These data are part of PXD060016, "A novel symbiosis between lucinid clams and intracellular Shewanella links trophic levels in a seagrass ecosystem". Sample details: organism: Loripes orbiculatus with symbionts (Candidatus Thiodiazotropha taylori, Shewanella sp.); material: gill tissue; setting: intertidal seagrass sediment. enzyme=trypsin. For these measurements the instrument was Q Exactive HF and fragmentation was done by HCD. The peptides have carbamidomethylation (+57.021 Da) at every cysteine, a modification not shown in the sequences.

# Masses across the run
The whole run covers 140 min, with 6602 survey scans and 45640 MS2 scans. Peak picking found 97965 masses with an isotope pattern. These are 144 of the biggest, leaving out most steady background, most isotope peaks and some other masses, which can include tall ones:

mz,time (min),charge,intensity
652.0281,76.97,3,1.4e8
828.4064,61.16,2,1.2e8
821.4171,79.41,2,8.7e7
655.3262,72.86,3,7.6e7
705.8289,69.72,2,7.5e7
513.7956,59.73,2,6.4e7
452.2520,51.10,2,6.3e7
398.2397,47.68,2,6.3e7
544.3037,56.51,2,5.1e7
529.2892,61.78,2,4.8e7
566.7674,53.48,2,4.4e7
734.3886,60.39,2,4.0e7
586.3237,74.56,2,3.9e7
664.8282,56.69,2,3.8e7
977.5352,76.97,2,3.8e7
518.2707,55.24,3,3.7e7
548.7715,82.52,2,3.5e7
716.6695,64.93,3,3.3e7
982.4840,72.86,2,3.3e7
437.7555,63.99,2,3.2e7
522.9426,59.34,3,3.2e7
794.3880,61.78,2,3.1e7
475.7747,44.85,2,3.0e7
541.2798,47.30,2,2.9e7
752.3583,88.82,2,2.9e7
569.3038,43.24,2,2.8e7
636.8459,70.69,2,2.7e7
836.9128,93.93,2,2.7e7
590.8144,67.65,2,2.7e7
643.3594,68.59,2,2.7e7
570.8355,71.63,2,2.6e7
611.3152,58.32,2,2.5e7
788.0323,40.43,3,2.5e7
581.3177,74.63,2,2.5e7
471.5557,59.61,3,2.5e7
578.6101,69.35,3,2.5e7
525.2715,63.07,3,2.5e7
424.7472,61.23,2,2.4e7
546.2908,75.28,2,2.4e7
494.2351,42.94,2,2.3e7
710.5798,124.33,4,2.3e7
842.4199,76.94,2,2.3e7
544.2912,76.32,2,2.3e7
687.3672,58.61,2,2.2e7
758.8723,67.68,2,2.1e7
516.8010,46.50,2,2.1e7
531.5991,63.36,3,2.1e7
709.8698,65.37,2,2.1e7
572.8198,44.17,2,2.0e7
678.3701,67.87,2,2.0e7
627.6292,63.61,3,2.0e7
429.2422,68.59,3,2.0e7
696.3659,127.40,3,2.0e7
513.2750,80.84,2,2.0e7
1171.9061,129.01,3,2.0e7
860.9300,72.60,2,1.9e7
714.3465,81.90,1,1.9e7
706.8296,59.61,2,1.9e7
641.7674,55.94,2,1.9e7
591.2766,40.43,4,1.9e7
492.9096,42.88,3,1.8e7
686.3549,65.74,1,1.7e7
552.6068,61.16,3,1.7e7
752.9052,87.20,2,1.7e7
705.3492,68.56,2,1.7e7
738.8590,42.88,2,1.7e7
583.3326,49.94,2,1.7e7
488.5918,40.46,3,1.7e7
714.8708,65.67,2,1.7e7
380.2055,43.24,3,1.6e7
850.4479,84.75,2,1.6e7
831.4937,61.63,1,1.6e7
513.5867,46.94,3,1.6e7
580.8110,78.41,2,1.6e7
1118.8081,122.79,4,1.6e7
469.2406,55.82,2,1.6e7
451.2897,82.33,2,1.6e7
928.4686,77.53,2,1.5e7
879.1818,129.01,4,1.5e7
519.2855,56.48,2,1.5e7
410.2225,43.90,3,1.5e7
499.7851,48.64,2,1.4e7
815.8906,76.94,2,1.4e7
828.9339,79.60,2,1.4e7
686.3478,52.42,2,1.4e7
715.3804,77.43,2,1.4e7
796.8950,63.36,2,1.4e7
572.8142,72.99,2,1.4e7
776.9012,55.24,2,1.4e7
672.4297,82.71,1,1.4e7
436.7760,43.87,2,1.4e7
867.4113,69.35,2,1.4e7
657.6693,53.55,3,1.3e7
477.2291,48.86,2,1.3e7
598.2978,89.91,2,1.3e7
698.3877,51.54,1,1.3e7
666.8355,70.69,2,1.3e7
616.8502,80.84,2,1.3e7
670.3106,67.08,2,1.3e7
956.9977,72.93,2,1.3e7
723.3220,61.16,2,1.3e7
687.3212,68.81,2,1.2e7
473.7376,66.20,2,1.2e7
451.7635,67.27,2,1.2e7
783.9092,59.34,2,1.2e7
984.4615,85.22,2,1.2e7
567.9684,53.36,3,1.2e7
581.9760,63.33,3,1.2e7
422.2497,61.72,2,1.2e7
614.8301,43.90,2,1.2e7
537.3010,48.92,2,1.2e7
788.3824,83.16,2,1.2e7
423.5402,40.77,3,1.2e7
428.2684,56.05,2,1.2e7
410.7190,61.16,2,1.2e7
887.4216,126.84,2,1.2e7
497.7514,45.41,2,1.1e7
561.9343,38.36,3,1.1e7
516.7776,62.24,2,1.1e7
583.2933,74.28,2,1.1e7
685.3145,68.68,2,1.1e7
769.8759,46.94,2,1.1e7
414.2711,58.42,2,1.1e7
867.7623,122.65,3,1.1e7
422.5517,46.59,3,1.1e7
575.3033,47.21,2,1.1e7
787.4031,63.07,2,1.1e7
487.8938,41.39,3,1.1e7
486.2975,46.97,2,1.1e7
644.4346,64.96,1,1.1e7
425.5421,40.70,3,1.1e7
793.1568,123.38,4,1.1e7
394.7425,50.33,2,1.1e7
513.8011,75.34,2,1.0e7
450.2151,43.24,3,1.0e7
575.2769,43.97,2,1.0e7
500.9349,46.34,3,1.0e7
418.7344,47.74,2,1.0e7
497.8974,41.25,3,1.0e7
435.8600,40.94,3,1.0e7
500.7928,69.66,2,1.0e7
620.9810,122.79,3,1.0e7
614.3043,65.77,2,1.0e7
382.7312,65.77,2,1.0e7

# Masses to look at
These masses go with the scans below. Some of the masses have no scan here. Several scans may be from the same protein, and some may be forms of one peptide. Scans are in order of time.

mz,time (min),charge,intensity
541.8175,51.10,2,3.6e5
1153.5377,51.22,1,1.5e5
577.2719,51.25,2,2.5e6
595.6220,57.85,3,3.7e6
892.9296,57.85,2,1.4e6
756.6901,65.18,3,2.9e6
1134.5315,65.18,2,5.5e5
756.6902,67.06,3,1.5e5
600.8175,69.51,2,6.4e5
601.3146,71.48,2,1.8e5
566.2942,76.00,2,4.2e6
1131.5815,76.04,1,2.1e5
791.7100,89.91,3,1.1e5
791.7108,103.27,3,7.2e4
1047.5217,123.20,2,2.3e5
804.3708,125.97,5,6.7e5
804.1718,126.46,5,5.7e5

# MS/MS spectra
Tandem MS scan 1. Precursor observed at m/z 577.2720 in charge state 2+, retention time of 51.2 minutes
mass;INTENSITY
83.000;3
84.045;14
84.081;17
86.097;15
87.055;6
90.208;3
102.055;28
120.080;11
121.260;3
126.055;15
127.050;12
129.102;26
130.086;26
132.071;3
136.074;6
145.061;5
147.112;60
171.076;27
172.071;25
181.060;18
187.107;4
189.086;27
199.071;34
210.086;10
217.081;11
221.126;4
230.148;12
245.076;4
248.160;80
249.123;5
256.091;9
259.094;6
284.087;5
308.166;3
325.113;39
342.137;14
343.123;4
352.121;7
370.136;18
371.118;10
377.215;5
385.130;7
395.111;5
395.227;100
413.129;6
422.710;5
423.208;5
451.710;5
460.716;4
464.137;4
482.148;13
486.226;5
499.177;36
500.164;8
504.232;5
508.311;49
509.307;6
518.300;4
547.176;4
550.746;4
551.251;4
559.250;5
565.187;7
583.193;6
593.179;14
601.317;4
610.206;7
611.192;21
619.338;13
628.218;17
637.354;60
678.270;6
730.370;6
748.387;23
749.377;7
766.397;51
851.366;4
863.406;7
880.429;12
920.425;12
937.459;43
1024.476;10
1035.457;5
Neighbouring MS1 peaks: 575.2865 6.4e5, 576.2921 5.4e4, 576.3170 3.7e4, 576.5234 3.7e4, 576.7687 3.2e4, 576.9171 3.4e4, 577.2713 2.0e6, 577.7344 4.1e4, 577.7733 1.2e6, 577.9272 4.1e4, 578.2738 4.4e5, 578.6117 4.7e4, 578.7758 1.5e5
Top hit: ESGNEEIFTK (99%)
Source protein: Glutamine synthetase (JAZ07_19080, A0A9E4P3A1, Candidatus Thiodiazotropha)
Explained peaks: 84.045 is imm(E-H2O); 84.081 is imm(K-NH3); 86.097 is imm(L/I); 87.055 is imm(N); 102.055 is a1; 120.080 is imm(F); 127.050 is internal-SG-H2O; 129.102 is y1-H2O; 130.086 is y1-NH3; 145.061 is internal-SG; 147.112 is y1; 172.071 is internal-GN; 189.086 is a2; 199.071 is b2-H2O; 217.081 is b2; 221.126 is internal-FT-CO; 230.148 is y2-H2O; 248.160 is y2; 249.123 is internal-FT; 256.091 is b3-H2O; 259.094 is internal-EE; 370.136 is b4-H2O; 371.118 is b4-NH3; 377.215 is y3-H2O; 395.227 is y3; 460.716 is y8-NH3^2; 499.177 is b5-H2O; 500.164 is b5-NH3; 504.232 is y9-NH3^2; 508.311 is y4; 619.338 is y5-H2O; 628.218 is b6-H2O; 637.354 is y5; 748.387 is y6-H2O; 766.397 is y6; 863.406 is y7-NH3; 920.425 is y8-NH3; 937.459 is y8

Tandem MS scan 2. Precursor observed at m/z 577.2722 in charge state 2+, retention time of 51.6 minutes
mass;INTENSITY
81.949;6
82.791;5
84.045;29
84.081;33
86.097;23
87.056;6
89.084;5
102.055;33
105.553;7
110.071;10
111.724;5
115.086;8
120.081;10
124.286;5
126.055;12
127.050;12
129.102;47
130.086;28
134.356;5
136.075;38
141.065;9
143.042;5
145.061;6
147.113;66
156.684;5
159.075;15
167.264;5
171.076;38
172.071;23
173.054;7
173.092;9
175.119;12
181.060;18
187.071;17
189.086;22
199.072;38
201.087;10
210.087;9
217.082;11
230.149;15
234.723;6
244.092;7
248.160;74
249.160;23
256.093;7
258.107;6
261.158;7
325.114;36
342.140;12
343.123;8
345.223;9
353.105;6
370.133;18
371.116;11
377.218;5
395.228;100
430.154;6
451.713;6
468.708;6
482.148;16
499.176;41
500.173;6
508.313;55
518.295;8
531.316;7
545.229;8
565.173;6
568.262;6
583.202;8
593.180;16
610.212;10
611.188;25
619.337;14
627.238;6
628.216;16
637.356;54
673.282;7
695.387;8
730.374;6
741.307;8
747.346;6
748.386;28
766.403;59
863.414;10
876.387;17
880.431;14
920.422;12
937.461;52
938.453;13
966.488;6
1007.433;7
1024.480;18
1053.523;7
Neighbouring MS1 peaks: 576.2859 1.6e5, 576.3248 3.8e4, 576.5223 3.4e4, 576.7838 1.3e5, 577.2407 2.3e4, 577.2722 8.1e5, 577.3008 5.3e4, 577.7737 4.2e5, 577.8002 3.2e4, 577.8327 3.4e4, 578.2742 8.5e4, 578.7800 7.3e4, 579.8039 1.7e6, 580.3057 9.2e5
The same precursor as scan 1 and at about the same time. The peaks in common include scan 1's b2, y1, y2, y3, y4, y5, y6 and y8.
Top hit: ESGNEEIFTK (99%)
Source protein: Glutamine synthetase (JAZ07_19080, A0A9E4P3A1, Candidatus Thiodiazotropha)
Explained peaks: 84.045 is imm(E-H2O); 84.081 is imm(K-NH3); 86.097 is imm(L/I); 87.056 is imm(N); 102.055 is a1; 120.081 is imm(F); 127.050 is internal-SG-H2O; 129.102 is y1-H2O; 130.086 is y1-NH3; 145.061 is internal-SG; 147.113 is y1; 172.071 is internal-GN; 189.086 is a2; 199.072 is b2-H2O; 217.082 is b2; 230.149 is y2-H2O; 244.092 is internal-NE; 248.160 is y2; 256.093 is b3-H2O; 261.158 is internal-IF; 370.133 is b4-H2O; 371.116 is b4-NH3; 377.218 is y3-H2O; 395.228 is y3; 430.154 is internal-GNEE; 499.176 is b5-H2O; 508.313 is y4; 568.262 is precursor-H2O^2; 619.337 is y5-H2O; 628.216 is b6-H2O; 637.356 is y5; 741.307 is b7-H2O; 748.386 is y6-H2O; 766.403 is y6; 863.414 is y7-NH3; 880.431 is y7; 937.461 is y8; 1007.433 is b9; 1024.480 is y9

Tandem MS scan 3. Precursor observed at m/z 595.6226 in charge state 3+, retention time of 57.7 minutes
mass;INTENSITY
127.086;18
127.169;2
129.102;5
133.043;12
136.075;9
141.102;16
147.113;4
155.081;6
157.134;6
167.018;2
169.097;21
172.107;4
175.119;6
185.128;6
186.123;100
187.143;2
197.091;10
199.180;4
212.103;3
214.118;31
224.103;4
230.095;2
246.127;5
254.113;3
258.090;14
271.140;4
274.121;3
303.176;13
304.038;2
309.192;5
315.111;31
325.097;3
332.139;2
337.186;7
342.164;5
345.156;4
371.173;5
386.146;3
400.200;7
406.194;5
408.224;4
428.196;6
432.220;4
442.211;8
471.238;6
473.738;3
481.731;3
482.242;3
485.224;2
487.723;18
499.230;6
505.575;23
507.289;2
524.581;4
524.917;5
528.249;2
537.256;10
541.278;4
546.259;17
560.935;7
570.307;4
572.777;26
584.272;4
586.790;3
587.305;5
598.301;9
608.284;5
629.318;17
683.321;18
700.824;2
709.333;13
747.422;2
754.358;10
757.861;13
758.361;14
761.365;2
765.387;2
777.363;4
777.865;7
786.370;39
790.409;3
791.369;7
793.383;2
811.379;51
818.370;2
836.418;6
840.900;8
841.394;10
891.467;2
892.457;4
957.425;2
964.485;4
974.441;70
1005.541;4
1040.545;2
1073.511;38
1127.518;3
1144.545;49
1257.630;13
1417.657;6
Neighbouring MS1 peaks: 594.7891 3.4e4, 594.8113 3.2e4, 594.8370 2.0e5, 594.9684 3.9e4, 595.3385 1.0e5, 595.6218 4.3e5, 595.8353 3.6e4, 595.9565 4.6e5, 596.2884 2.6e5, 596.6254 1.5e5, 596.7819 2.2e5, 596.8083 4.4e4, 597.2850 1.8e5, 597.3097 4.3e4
Top hit: NVGPCIAVYGAHNEQR (99%)
Source protein: Glutamine synthetase (JAZ07_19080, A0A9E4P3A1, Candidatus Thiodiazotropha)
Explained peaks: 127.086 is internal-GP-CO; 133.043 is imm(C(cam)); 136.075 is imm(Y); 155.081 is internal-GP; 157.134 is internal-IA-CO; 175.119 is y1; 185.128 is internal-IA; 186.123 is a2; 197.091 is b2-NH3; 214.118 is b2; 230.095 is internal-PC-CO; 246.127 is internal-CI-CO; 254.113 is b3-NH3; 258.090 is internal-PC; 271.140 is b3; 274.121 is internal-CI; 303.176 is y2; 315.111 is internal-GPC; 342.164 is y5^2; 345.156 is internal-CIA; 371.173 is internal-PCI; 406.194 is y7^2; 428.196 is internal-GPCI; 432.220 is y3; 442.211 is internal-PCIA; 487.723 is y8^2; 505.575 is y13^3; 524.581 is y14^3; 524.917 is y14^3 iso1; 528.249 is y4-H2O; 537.256 is y9^2; 541.278 is internal-PCIAV; 546.259 is y4; 572.777 is y10^2; 629.318 is y11^2; 683.321 is y5; 700.824 is y12-NH3^2; 709.333 is y12^2; 754.358 is y6; 757.861 is y13^2; 758.361 is y13^2 iso1; 777.363 is y14-H2O^2; 777.865 is y14-NH3^2; 786.370 is y14^2; 811.379 is y7; 974.441 is y8; 1073.511 is y9; 1127.518 is y10-NH3; 1144.545 is y10; 1257.630 is y11; 1417.657 is y12

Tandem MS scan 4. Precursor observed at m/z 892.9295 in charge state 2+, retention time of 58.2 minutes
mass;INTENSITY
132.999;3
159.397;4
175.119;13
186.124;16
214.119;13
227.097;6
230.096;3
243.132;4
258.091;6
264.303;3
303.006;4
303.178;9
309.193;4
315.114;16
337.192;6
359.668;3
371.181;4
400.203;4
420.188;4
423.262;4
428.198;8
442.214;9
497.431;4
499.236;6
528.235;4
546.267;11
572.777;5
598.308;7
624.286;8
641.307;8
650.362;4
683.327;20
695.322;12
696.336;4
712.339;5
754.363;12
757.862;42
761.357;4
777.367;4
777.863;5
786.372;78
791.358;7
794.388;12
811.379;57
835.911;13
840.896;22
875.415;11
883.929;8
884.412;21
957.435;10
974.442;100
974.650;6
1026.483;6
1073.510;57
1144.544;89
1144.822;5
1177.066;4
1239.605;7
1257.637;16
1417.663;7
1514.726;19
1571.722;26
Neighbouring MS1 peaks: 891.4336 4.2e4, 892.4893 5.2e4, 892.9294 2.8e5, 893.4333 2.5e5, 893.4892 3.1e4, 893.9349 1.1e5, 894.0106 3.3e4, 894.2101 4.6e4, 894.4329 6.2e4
The same neutral mass as scan 3, at another charge and at about the same time. Recurring here: scan 3's y8, y9, y10, y10^2, y11, y12, y13^2 and y14^2.
Top hit: NVGPCIAVYGAHNEQR (99%)
Source protein: Glutamine synthetase (JAZ07_19080, A0A9E4P3A1, Candidatus Thiodiazotropha)
Explained peaks: 175.119 is y1; 186.124 is a2; 214.119 is b2; 230.096 is internal-PC-CO; 258.091 is internal-PC; 303.178 is y2; 315.114 is internal-GPC; 428.198 is internal-GPCI; 442.214 is internal-PCIA; 546.267 is y4; 572.777 is y10^2; 624.286 is b6-NH3; 641.307 is b6; 683.327 is y5; 695.322 is b7-NH3; 712.339 is b7; 754.363 is y6; 757.862 is y13^2; 777.367 is y14-H2O^2; 777.863 is y14-NH3^2; 786.372 is y14^2; 794.388 is b8-NH3; 811.379 is y7; 835.911 is y15^2; 883.929 is precursor-H2O^2; 884.412 is precursor-NH3^2; 957.435 is b9-NH3; 974.442 is y8; 1073.510 is y9; 1144.544 is y10; 1239.605 is b12; 1257.637 is y11; 1417.663 is y12; 1514.726 is y13; 1571.722 is y14

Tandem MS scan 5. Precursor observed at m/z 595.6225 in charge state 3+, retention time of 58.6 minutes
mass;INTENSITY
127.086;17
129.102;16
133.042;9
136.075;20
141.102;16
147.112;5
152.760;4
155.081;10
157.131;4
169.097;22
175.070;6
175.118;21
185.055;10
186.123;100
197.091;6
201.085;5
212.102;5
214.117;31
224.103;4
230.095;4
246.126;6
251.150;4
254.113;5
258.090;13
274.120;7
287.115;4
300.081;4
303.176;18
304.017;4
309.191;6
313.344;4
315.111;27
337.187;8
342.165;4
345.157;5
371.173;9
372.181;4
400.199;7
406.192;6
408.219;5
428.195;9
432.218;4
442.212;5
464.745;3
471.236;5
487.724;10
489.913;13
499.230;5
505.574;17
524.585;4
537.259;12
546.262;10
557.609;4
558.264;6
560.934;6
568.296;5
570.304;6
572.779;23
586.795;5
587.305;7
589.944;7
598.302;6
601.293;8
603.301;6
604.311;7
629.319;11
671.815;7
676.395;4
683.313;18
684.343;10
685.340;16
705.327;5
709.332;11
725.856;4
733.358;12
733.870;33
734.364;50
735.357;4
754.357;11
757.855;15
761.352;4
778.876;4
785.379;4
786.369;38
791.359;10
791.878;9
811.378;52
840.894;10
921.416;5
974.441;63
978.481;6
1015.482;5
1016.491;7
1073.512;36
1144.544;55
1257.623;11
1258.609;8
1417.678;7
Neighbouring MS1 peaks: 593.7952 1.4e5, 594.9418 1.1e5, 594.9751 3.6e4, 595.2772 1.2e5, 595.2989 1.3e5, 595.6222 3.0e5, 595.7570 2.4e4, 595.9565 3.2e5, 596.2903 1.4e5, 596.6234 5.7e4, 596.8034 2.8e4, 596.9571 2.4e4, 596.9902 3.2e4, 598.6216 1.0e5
The same precursor as scan 3. Shared peaks include scan 3's y10^2, y11, y11^2, y12^2, y13^2, y13^3, y14^2 and y14^3.
Top hit: NVGPCIAVYGAHNEQR (99%)
Source protein: Glutamine synthetase (JAZ07_19080, A0A9E4P3A1, Candidatus Thiodiazotropha)
Explained peaks: 127.086 is internal-GP-CO; 133.042 is imm(C(cam)); 136.075 is imm(Y); 155.081 is internal-GP; 175.118 is y1; 186.123 is a2; 197.091 is b2-NH3; 214.117 is b2; 230.095 is internal-PC-CO; 246.126 is internal-CI-CO; 254.113 is b3-NH3; 258.090 is internal-PC; 274.120 is internal-CI; 303.176 is y2; 315.111 is internal-GPC; 342.165 is y5^2; 345.157 is internal-CIA; 371.173 is internal-PCI; 406.192 is y7^2; 428.195 is internal-GPCI; 432.218 is y3; 442.212 is internal-PCIA; 487.724 is y8^2; 505.574 is y13^3; 524.585 is y14^3; 537.259 is y9^2; 546.262 is y4; 557.609 is y15^3; 572.779 is y10^2; 589.944 is precursor-NH3^3; 629.319 is y11^2; 683.313 is y5; 709.332 is y12^2; 754.357 is y6; 757.855 is y13^2; 786.369 is y14^2; 811.378 is y7; 974.441 is y8; 1073.512 is y9; 1144.544 is y10; 1257.623 is y11

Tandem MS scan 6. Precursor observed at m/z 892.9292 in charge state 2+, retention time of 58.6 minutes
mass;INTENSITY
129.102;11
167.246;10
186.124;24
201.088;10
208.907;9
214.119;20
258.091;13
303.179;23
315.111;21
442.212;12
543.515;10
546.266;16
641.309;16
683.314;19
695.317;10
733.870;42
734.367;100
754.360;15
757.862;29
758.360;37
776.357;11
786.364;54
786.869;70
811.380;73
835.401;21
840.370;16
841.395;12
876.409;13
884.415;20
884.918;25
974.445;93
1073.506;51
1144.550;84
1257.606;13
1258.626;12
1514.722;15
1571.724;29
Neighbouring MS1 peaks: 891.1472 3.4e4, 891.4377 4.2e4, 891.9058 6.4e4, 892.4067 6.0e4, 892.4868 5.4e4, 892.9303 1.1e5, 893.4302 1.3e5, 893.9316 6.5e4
The same precursor as scan 4 and at about the same time. The peaks in common include scan 4's y7, y8, y9, y10, y13, y13^2, y14 and y14^2.
Top hit: NVGPCIAVYGAHNEQR (99%)
Source protein: Glutamine synthetase (JAZ07_19080, A0A9E4P3A1, Candidatus Thiodiazotropha)
Explained peaks: 186.124 is a2; 214.119 is b2; 258.091 is internal-PC; 303.179 is y2; 315.111 is internal-GPC; 442.212 is internal-PCIA; 546.266 is y4; 641.309 is b6; 683.314 is y5; 695.317 is b7-NH3; 754.360 is y6; 757.862 is y13^2; 758.360 is y13^2 iso1; 786.364 is y14^2; 786.869 is y14^2 iso1; 811.380 is y7; 884.415 is precursor-NH3^2; 884.918 is precursor-NH3^2 iso1; 974.445 is y8; 1073.506 is y9; 1144.550 is y10; 1514.722 is y13; 1571.724 is y14

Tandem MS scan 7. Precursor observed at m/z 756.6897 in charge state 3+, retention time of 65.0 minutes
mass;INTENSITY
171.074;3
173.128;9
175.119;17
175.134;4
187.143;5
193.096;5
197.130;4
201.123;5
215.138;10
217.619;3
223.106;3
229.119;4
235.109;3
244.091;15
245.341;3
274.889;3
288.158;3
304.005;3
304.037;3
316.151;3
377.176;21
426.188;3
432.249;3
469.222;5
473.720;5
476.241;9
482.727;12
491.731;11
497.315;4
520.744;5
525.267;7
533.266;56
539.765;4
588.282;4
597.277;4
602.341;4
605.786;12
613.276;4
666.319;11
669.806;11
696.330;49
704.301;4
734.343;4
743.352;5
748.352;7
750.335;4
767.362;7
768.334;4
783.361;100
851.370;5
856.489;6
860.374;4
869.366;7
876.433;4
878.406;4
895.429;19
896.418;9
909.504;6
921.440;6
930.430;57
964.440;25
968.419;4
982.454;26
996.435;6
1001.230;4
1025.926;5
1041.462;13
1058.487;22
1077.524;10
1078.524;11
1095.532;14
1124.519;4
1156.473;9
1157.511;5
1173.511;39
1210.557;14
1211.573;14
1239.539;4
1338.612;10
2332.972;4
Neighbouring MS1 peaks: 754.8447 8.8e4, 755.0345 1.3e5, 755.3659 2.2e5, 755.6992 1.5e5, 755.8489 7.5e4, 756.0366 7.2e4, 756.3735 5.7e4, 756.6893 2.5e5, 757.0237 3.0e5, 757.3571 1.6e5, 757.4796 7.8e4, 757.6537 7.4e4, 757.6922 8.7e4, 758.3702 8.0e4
Top hit: LTGQHETQSIDQFSYGVSDR (99%)
Source protein: Glutamine synthetase (JAZ07_19080, A0A9E4P3A1, Candidatus Thiodiazotropha)
Explained peaks: 173.128 is internal-SI-CO; 175.119 is y1; 187.143 is a2; 197.130 is b2-H2O; 201.123 is internal-SI; 215.138 is b2; 229.119 is internal-ID; 244.091 is internal-DQ; 316.151 is internal-SID; 377.176 is y3; 476.241 is y4; 482.727 is b9-H2O^2; 491.731 is b9^2; 520.744 is y9-H2O^2; 533.266 is y5; 539.765 is b10-NH3^2; 597.277 is b11-NH3^2; 605.786 is b11^2; 666.319 is b6; 669.806 is b12^2; 696.330 is y6; 734.343 is b13-H2O^2; 743.352 is b13^2; 750.335 is b7-NH3; 767.362 is b7; 783.361 is y7; 878.406 is b8-NH3; 895.429 is b8; 930.430 is y8; 964.440 is b9-H2O; 982.454 is b9; 1041.462 is y9-NH3; 1058.487 is y9; 1077.524 is b10-H2O; 1078.524 is b10-NH3; 1095.532 is b10; 1156.473 is y10-NH3; 1173.511 is y10; 1210.557 is b11; 1338.612 is b12

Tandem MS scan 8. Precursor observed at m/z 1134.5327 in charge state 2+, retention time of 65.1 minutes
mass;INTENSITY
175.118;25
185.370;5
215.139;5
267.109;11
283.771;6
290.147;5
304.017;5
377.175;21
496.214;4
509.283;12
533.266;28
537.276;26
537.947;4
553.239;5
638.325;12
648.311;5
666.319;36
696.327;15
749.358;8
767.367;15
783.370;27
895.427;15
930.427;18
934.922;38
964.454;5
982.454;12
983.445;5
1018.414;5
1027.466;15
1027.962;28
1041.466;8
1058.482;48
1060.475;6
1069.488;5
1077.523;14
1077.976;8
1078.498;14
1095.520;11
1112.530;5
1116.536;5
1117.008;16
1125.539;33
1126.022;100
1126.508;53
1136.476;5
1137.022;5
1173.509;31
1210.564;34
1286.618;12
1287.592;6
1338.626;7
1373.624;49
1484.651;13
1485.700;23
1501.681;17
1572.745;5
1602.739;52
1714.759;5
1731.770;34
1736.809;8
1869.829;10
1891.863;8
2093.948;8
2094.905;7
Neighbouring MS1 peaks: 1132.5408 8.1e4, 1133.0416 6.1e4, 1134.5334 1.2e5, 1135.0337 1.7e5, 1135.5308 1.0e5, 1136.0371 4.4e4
Same neutral mass as scan 7, at another charge and at about the same time. Shared peaks include that scan's y1, y3, y5, y6, y7, y8, y9 and y10.
Top hit: LTGQHETQSIDQFSYGVSDR (99%)
Source protein: Glutamine synthetase (JAZ07_19080, A0A9E4P3A1, Candidatus Thiodiazotropha)
Explained peaks: 175.118 is y1; 215.139 is b2; 267.109 is internal-HE; 290.147 is y2; 377.175 is y3; 496.214 is internal-QHET; 509.283 is a5; 533.266 is y5; 537.276 is b5; 638.325 is a6; 648.311 is b6-H2O; 666.319 is b6; 696.327 is y6; 749.358 is b7-H2O; 767.367 is b7; 783.370 is y7; 895.427 is b8; 930.427 is y8; 934.922 is y16^2; 964.454 is b9-H2O; 982.454 is b9; 1027.466 is y18^2; 1027.962 is y18^2 iso1; 1041.466 is y9-NH3; 1058.482 is y9; 1069.488 is y19-NH3^2; 1077.523 is b10-H2O; 1077.976 is y19^2; 1078.498 is b10-NH3; 1125.539 is precursor-H2O^2; 1126.022 is precursor-NH3^2; 1173.509 is y10; 1210.564 is b11; 1286.618 is y11; 1338.626 is b12; 1373.624 is y12; 1484.651 is y13-NH3; 1485.700 is b13; 1501.681 is y13; 1572.745 is b14; 1602.739 is y14; 1714.759 is y15-NH3; 1731.770 is y15; 1891.863 is b17; 2093.948 is b19

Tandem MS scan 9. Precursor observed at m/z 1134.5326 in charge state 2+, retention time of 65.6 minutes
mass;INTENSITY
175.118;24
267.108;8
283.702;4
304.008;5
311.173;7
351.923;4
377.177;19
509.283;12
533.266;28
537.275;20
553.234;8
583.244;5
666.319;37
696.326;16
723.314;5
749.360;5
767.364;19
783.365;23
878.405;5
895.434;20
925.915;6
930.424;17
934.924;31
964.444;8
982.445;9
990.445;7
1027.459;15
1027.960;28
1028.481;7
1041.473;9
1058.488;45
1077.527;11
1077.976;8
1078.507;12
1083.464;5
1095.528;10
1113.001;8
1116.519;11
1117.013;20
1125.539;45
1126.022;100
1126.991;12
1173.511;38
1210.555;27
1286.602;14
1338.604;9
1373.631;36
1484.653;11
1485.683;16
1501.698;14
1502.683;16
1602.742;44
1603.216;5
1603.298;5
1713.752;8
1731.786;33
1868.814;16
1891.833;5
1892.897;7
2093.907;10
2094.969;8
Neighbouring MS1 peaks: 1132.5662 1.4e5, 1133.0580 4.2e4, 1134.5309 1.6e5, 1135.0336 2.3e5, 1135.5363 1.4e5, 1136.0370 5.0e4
Same precursor as scan 8 and at about the same time. Shared peaks include scan 8's y11, y12, y13, y14, y15, y16^2, y18^2 and y19^2.
Top hit: LTGQHETQSIDQFSYGVSDR (99%)
Source protein: Glutamine synthetase (JAZ07_19080, A0A9E4P3A1, Candidatus Thiodiazotropha)
Explained peaks: 175.118 is y1; 267.108 is internal-HE; 377.177 is y3; 509.283 is a5; 533.266 is y5; 537.275 is b5; 666.319 is b6; 696.326 is y6; 749.360 is b7-H2O; 767.364 is b7; 783.365 is y7; 878.405 is b8-NH3; 895.434 is b8; 925.915 is y16-H2O^2; 930.424 is y8; 934.924 is y16^2; 964.444 is b9-H2O; 982.445 is b9; 990.445 is y17-NH3^2; 1027.459 is y18^2; 1027.960 is y18^2 iso1; 1041.473 is y9-NH3; 1058.488 is y9; 1077.527 is b10-H2O; 1077.976 is y19^2; 1078.507 is b10-NH3; 1095.528 is b10; 1125.539 is precursor-H2O^2; 1126.022 is precursor-NH3^2; 1173.511 is y10; 1210.555 is b11; 1286.602 is y11; 1338.604 is b12; 1373.631 is y12; 1484.653 is y13-NH3; 1485.683 is b13; 1501.698 is y13; 1602.742 is y14; 1713.752 is y15-H2O; 1731.786 is y15; 1868.814 is y16; 2093.907 is b19

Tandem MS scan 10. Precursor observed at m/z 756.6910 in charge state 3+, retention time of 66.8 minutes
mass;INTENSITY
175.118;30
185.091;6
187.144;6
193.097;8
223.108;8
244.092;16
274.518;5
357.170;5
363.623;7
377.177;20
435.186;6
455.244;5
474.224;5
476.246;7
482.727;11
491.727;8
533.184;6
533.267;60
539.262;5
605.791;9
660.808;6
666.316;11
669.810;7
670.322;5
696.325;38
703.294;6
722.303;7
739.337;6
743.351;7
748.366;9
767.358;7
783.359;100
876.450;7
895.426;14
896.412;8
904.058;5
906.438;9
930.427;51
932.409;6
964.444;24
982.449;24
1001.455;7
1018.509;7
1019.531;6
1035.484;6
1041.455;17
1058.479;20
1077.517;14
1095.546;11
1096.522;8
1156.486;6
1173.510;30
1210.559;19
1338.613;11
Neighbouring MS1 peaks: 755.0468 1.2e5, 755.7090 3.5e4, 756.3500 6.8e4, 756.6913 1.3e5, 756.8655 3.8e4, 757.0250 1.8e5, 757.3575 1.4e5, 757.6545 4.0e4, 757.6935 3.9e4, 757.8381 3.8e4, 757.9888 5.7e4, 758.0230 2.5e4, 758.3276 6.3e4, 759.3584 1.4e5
The same neutral mass as scan 8, at another charge, but 2 min later. The peaks in common include scan 8's y1, y3, y5, y6, y7, y8, y9 and y10.
Top hit: LTGQHETQSIDQFSYGVSDR (99%)
Source protein: Glutamine synthetase (JAZ07_19080, A0A9E4P3A1, Candidatus Thiodiazotropha)
Explained peaks: 175.118 is y1; 187.144 is a2; 244.092 is internal-DQ; 377.177 is y3; 476.246 is y4; 482.727 is b9-H2O^2; 491.727 is b9^2; 533.267 is y5; 539.262 is b10-H2O^2; 605.791 is b11^2; 660.808 is b12-H2O^2; 666.316 is b6; 669.810 is b12^2; 696.325 is y6; 743.351 is b13^2; 767.358 is b7; 783.359 is y7; 895.426 is b8; 930.427 is y8; 964.444 is b9-H2O; 982.449 is b9; 1041.455 is y9-NH3; 1058.479 is y9; 1077.517 is b10-H2O; 1095.546 is b10; 1156.486 is y10-NH3; 1173.510 is y10; 1210.559 is b11; 1338.613 is b12

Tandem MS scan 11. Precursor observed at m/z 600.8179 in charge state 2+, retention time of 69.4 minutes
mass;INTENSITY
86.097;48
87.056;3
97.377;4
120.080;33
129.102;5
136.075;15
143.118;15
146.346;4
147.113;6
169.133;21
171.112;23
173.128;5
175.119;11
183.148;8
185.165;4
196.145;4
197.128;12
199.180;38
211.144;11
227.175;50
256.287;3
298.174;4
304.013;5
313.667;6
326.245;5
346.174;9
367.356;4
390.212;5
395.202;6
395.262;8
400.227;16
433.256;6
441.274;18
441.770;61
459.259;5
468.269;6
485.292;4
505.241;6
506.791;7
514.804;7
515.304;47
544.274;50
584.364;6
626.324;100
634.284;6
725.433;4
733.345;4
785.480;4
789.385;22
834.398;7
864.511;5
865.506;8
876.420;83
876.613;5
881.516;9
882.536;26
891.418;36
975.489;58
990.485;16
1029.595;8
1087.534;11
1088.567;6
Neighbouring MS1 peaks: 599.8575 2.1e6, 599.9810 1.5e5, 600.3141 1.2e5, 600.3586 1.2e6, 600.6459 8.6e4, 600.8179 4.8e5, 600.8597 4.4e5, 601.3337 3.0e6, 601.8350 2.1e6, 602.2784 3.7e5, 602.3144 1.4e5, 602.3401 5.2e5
Top hit: IPVGTVEDGWK (99%)
Source protein: Glutamine synthetase (JAZ07_19080, A0A9E4P3A1, Candidatus Thiodiazotropha)
Explained peaks: 86.097 is imm(L/I); 129.102 is y1-H2O; 147.113 is y1; 183.148 is a2; 211.144 is b2; 390.212 is y3; 505.241 is y4; 544.274 is y10^2; 634.284 is y5; 733.345 is y6; 834.398 is y7; 891.418 is y8; 990.485 is y9; 1087.534 is y10

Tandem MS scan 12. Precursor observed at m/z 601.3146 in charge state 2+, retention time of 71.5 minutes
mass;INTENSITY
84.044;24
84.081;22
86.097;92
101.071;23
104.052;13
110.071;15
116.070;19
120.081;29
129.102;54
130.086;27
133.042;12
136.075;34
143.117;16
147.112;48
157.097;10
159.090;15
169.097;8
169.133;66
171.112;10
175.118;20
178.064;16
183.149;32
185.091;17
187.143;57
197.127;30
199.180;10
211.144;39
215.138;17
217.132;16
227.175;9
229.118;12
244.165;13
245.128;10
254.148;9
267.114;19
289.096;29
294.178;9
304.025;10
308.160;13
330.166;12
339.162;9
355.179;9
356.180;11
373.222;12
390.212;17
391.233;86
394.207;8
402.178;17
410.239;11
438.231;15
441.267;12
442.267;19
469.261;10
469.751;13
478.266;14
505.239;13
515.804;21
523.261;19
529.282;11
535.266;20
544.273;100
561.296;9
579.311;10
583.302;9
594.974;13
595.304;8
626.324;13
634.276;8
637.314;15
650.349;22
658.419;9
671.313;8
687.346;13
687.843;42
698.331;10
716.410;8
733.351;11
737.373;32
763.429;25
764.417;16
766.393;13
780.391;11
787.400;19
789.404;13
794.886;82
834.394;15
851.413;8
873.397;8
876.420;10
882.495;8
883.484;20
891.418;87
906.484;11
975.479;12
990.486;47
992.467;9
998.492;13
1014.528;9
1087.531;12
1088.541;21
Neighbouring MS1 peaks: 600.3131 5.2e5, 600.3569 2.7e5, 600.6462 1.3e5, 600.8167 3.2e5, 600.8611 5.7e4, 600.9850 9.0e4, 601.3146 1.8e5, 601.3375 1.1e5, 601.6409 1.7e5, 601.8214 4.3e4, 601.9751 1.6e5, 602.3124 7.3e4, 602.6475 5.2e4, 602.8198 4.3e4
Top hit: IPVGTVEDGWK as its M+1 isotope (90%)
Source protein: Glutamine synthetase (JAZ07_19080, A0A9E4P3A1, Candidatus Thiodiazotropha)
Explained peaks: 84.044 is imm(E-H2O); 84.081 is imm(K-NH3); 86.097 is imm(L/I); 129.102 is y1-H2O; 130.086 is y1-NH3; 147.112 is y1; 159.090 is imm(W); 183.149 is a2; 211.144 is b2; 254.148 is internal-PVG; 330.166 is internal-TVE; 390.212 is y3; 505.239 is y4; 535.266 is y10-H2O^2; 544.273 is y10^2; 634.276 is y5; 733.351 is y6; 834.394 is y7; 891.418 is y8; 990.486 is y9; 1087.531 is y10; 1088.541 is y10 iso1

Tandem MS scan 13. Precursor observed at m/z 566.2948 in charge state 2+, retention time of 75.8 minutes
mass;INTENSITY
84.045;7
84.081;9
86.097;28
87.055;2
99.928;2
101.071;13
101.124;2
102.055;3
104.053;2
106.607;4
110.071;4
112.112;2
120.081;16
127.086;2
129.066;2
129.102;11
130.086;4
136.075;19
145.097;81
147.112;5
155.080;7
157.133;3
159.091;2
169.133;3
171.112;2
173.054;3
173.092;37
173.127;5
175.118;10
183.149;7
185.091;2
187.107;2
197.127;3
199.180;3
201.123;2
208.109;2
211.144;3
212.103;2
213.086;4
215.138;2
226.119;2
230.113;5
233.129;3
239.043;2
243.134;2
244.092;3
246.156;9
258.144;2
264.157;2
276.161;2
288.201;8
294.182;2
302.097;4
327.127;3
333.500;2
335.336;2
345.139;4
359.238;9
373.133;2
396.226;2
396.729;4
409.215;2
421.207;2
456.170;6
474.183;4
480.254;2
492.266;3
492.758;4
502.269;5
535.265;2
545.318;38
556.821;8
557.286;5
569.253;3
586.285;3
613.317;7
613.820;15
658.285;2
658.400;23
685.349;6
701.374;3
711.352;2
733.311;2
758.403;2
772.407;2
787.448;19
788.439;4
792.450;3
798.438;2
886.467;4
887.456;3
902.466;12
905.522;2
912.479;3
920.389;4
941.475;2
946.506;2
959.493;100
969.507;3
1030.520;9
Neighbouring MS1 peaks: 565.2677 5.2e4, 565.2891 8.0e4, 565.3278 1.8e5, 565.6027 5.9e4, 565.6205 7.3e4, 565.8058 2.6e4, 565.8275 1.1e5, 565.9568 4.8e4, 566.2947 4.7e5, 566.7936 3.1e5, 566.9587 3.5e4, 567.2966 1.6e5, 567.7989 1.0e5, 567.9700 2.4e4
Top hit: TAGDEIWLAR (99%)
Source protein: Glutamine synthetase (JAZ07_19080, A0A9E4P3A1, Candidatus Thiodiazotropha)
Explained peaks: 84.045 is imm(E-H2O); 86.097 is imm(L/I); 101.071 is internal-AG-CO; 102.055 is imm(E); 129.066 is internal-AG; 145.097 is a2; 155.080 is b2-H2O; 159.091 is imm(W); 173.054 is internal-GD; 173.092 is b2; 175.118 is y1; 212.103 is b3-H2O; 215.138 is internal-EI-CO; 230.113 is b3; 243.134 is internal-EI; 244.092 is internal-AGD; 246.156 is y2; 302.097 is internal-GDE; 327.127 is b4-H2O; 345.139 is b4; 359.238 is y3; 373.133 is internal-AGDE; 456.170 is b5-H2O; 474.183 is b5; 480.254 is y8^2; 545.318 is y4; 557.286 is precursor-H2O^2; 569.253 is b6-H2O; 658.400 is y5; 787.448 is y6; 902.466 is y7; 941.475 is y8-H2O; 959.493 is y8; 1030.520 is y9

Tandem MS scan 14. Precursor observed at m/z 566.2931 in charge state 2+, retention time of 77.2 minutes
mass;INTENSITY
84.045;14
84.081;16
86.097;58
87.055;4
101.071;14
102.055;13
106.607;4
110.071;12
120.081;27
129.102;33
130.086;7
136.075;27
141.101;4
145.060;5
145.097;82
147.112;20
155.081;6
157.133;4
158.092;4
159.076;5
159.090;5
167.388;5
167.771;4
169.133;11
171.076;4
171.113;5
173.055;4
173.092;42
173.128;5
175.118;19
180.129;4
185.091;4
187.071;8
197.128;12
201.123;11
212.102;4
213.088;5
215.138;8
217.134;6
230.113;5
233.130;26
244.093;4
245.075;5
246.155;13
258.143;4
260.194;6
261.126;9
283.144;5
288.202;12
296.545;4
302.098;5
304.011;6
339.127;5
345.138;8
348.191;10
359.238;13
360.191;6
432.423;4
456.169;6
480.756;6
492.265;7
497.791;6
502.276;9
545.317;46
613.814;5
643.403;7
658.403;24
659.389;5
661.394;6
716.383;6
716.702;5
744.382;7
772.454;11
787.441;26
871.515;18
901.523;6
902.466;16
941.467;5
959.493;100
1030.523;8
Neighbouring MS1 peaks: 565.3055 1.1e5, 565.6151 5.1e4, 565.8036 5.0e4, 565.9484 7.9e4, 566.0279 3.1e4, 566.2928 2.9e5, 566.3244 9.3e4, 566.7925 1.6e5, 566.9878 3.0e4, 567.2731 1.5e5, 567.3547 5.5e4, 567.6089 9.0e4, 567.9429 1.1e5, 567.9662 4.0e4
The same precursor as scan 13. The peaks in common include that scan's y2, y3, y4, y5, y6, y7, y8 and y9.
Top hit: TAGDEIWLAR (99%)
Source protein: Glutamine synthetase (JAZ07_19080, A0A9E4P3A1, Candidatus Thiodiazotropha)
Explained peaks: 84.045 is imm(E-H2O); 86.097 is imm(L/I); 102.055 is imm(E); 145.060 is internal-GD-CO; 145.097 is a2; 155.081 is b2-H2O; 158.092 is y1-NH3; 159.090 is imm(W); 173.055 is internal-GD; 173.092 is b2; 175.118 is y1; 212.102 is b3-H2O; 230.113 is b3; 244.093 is internal-AGD; 245.075 is internal-DE; 246.155 is y2; 302.098 is internal-GDE; 345.138 is b4; 359.238 is y3; 456.169 is b5-H2O; 545.317 is y4; 658.403 is y5; 787.441 is y6; 902.466 is y7; 959.493 is y8; 1030.523 is y9

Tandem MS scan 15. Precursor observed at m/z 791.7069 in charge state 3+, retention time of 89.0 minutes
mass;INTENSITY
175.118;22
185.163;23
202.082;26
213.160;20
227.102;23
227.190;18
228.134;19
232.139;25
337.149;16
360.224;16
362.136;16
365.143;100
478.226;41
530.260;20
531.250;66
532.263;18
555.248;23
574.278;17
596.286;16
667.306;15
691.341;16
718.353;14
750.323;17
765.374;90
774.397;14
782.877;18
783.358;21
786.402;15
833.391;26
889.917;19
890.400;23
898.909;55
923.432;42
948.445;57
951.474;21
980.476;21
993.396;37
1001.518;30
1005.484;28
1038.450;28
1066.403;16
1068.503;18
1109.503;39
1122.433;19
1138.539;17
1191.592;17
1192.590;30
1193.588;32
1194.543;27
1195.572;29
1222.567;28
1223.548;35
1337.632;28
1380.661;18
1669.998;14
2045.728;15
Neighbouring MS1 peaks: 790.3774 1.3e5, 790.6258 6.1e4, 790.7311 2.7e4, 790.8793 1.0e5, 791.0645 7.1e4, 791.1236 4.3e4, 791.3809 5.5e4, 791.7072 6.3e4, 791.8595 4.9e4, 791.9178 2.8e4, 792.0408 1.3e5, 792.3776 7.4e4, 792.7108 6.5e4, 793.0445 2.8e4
Top hit: NSYLVMTEVLNADGTPHPSN[+0.9840]GR (95%)
Source protein: Glutamine synthetase (JAZ07_19080, A0A9E4P3A1, Candidatus Thiodiazotropha)
Explained peaks: 175.118 is y1; 185.163 is internal-LV-CO; 202.082 is b2; 213.160 is internal-LV; 228.134 is internal-LN; 232.139 is y2; 337.149 is a3; 362.136 is internal-MTE; 365.143 is b3; 478.226 is b4; 531.250 is y5; 555.248 is y11^2; 718.353 is y14^2; 765.374 is y7; 782.877 is y15^2; 833.391 is y16^2; 889.917 is y17-H2O^2; 890.400 is y17-NH3^2; 898.909 is y17^2; 923.432 is y9; 948.445 is y18^2; 1038.450 is y10; 1109.503 is y11; 1223.548 is y12

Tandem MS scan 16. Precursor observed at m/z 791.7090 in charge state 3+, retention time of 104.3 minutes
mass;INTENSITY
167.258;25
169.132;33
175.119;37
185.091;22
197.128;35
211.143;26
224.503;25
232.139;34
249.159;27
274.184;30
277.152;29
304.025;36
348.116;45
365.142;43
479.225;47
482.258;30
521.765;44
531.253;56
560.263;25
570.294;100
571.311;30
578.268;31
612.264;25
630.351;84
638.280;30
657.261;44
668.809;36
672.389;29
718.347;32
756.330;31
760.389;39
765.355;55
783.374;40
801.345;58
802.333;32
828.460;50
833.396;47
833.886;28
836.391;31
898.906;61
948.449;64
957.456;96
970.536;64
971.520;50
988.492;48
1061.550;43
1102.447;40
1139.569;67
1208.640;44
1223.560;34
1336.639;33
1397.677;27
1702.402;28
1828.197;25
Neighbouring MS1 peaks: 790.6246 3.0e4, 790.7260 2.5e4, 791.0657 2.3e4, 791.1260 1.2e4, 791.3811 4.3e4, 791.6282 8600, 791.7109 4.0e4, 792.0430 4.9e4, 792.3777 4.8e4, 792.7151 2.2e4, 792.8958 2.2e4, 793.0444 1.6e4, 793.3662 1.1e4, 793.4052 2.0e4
Same precursor as scan 15, but 15 min later. Shared peaks include scan 15's y2, y5, y7, y12, y14^2, y16^2, y17^2 and y18^2.
Top hit: NSYLVMTEVLNADGTPHPSN[+0.9840]GR (95%)
Source protein: Glutamine synthetase (JAZ07_19080, A0A9E4P3A1, Candidatus Thiodiazotropha)
Explained peaks: 175.119 is y1; 232.139 is y2; 348.116 is b3-NH3; 365.142 is b3; 531.253 is y5; 560.263 is b5-NH3; 612.264 is y12^2; 668.809 is y13^2; 718.347 is y14^2; 765.355 is y7; 833.396 is y16^2; 898.906 is y17^2; 948.449 is y18^2; 1223.560 is y12; 1336.639 is y13

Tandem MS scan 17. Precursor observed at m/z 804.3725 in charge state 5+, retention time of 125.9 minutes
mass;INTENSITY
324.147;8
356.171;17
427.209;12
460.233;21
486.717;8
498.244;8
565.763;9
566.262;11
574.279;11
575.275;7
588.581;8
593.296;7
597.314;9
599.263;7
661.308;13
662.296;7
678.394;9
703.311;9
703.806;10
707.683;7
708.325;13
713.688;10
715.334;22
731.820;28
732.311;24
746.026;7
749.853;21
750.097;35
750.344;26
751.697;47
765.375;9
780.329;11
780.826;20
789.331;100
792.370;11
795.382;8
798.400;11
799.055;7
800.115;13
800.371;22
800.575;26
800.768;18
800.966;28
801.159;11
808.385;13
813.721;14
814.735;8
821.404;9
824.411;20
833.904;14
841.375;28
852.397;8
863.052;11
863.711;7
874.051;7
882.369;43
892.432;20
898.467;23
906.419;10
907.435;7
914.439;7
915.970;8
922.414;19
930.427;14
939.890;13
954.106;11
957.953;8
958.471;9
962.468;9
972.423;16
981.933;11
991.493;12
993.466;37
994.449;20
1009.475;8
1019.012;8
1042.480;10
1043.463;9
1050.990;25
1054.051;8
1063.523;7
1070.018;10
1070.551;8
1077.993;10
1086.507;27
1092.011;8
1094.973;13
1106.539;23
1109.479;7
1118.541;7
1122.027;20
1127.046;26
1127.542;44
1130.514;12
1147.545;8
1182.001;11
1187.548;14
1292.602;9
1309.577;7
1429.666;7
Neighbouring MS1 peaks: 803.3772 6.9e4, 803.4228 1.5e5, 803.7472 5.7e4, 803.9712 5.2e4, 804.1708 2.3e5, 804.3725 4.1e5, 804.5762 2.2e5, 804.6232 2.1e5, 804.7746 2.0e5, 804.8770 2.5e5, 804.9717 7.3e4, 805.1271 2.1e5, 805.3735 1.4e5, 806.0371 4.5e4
Top hit: TAEKYDLAVDWHPKPLGDTDWN[+0.9840]GSGMHANFSNGPMR as its M+2 isotope (90%)
Source protein: Glutamine synthetase (JAZ07_19080, A0A9E4P3A1, Candidatus Thiodiazotropha)
Explained peaks: 324.147 is internal-WH; 460.233 is y4; 565.763 is y10^2; 566.262 is y10^2 iso1; 574.279 is y5; 575.275 is b5-H2O; 588.581 is y16^3; 593.296 is b5; 599.263 is internal-PLGDTD; 661.308 is y6; 703.311 is y13^2; 708.325 is b6; 715.334 is b12^2; 731.820 is y14^2; 751.697 is b20^3; 780.329 is y15-H2O^2; 780.826 is y15-NH3^2; 789.331 is y15^2; 800.371 is precursor-H2O^5; 800.575 is precursor-NH3^5; 808.385 is y7; 813.721 is b21^3; 821.404 is b7; 863.052 is y24^3; 882.369 is y16^2; 892.432 is b8; 922.414 is y8; 939.890 is y17^2; 991.493 is b9; 993.466 is y9; 1019.012 is b18^2; 1106.539 is b10; 1118.541 is b20-NH3^2; 1127.046 is b20^2; 1127.542 is b20^2 iso1; 1130.514 is y10; 1292.602 is b11; 1429.666 is b12

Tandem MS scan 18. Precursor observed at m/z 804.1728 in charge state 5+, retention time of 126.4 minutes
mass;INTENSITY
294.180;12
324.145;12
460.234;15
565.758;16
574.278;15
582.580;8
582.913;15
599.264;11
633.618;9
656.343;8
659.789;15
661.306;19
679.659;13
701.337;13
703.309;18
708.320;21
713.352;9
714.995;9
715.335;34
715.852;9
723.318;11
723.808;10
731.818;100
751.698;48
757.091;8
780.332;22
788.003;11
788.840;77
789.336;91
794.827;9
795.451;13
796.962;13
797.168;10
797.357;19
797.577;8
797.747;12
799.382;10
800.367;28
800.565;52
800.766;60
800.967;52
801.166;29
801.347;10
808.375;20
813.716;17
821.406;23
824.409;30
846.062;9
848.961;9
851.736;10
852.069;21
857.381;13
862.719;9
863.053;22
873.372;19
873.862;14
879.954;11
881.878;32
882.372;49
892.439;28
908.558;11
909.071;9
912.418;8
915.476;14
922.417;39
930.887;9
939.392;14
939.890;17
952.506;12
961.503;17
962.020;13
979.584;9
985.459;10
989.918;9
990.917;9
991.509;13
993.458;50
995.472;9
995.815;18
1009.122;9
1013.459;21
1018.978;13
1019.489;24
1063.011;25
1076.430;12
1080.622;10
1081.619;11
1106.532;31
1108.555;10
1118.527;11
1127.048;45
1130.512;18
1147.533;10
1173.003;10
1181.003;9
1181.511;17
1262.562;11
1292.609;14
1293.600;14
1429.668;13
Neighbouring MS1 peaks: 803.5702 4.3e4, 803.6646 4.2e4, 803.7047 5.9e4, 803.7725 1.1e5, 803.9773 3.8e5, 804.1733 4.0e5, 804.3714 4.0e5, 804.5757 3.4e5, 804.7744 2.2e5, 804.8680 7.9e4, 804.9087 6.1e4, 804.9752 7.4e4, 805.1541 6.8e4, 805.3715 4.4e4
Top hit: TAEKYDLAVDWHPKPLGDTDWNGSGMHANFSNGPMR as its M+2 isotope (80%); else TAEKYDLAVDWHPKPLGDTDWN[+0.9840]GSGMHANFSNGPMR as its M+1 isotope (15%)
Source protein: Glutamine synthetase (JAZ07_19080, A0A9E4P3A1, Candidatus Thiodiazotropha)
Explained peaks, taking the likeliest candidate: 324.145 is internal-WH; 460.234 is y4; 565.758 is y10^2; 574.278 is y5; 599.264 is internal-PLGDTD; 659.789 is y12^2; 661.306 is y6; 703.309 is y13^2; 708.320 is b6; 713.352 is b19^3; 715.335 is b12^2; 731.818 is y14^2; 751.698 is b20^3; 780.332 is y15-NH3^2; 788.840 is y15^2; 789.336 is y15^2 iso1; 800.367 is precursor-NH3^5; 800.565 is precursor-NH3^5 iso1; 800.766 is precursor-NH3^5 iso2; 800.967 is precursor-NH3^5 iso3; 808.375 is y7; 813.716 is b21^3; 821.406 is b7; 851.736 is b22^3; 852.069 is b22^3 iso1; 862.719 is y24^3; 863.053 is y24^3 iso1; 873.372 is y16-NH3^2; 881.878 is y16^2; 882.372 is y16^2 iso1; 892.439 is b8; 922.417 is y8; 930.887 is y17-NH3^2; 939.392 is y17^2; 939.890 is y17^2 iso1; 961.503 is b17^2; 989.918 is y18^2; 991.509 is b9; 993.458 is y9; 1106.532 is b10; 1118.527 is b20-NH3^2; 1127.048 is b20^2; 1130.512 is y10; 1181.003 is y22^2; 1181.511 is y22^2 iso1; 1292.609 is b11; 1293.600 is y24^2; 1429.668 is b12

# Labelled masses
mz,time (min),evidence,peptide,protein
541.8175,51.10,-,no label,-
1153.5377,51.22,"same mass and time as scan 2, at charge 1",ESGNEEIFTK,Glutamine synthetase (A0A9E4P3A1)
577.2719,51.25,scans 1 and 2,ESGNEEIFTK,Glutamine synthetase (A0A9E4P3A1)
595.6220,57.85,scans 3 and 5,NVGPCIAVYGAHNEQR,Glutamine synthetase (A0A9E4P3A1)
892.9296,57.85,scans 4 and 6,NVGPCIAVYGAHNEQR,Glutamine synthetase (A0A9E4P3A1)
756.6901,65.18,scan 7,LTGQHETQSIDQFSYGVSDR,Glutamine synthetase (A0A9E4P3A1)
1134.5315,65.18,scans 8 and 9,LTGQHETQSIDQFSYGVSDR,Glutamine synthetase (A0A9E4P3A1)
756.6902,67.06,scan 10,LTGQHETQSIDQFSYGVSDR,Glutamine synthetase (A0A9E4P3A1)
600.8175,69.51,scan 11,IPVGTVEDGWK,Glutamine synthetase (A0A9E4P3A1)
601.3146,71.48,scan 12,IPVGTVEDGWK as its M+1 isotope,Glutamine synthetase (A0A9E4P3A1)
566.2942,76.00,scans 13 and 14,TAGDEIWLAR,Glutamine synthetase (A0A9E4P3A1)
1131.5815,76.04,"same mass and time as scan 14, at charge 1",TAGDEIWLAR,Glutamine synthetase (A0A9E4P3A1)
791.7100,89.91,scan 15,NSYLVMTEVLNADGTPHPSN[+0.9840]GR,Glutamine synthetase (A0A9E4P3A1)
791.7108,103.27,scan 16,NSYLVMTEVLNADGTPHPSN[+0.9840]GR,Glutamine synthetase (A0A9E4P3A1)
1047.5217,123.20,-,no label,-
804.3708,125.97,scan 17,TAEKYDLAVDWHPKPLGDTDWN[+0.9840]GSGMHANFSNGPMR as its M+2 isotope,Glutamine synthetase (A0A9E4P3A1)
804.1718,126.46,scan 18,TAEKYDLAVDWHPKPLGDTDWNGSGMHANFSNGPMR as its M+2 isotope (uncertain),Glutamine synthetase (A0A9E4P3A1)

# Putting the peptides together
- Scans 1, 2, 3, 4, 5, 6, 7, 8, 9, 10, 11, 12, 13, 14, 15, 16, 17 and 18: 7 peptides of Glutamine synthetase (JAZ07_19080, A0A9E4P3A1, Candidatus Thiodiazotropha). These scans cover residues 71-92, 187-196, 202-247, 255-290 and 296-306 of its 336 residues.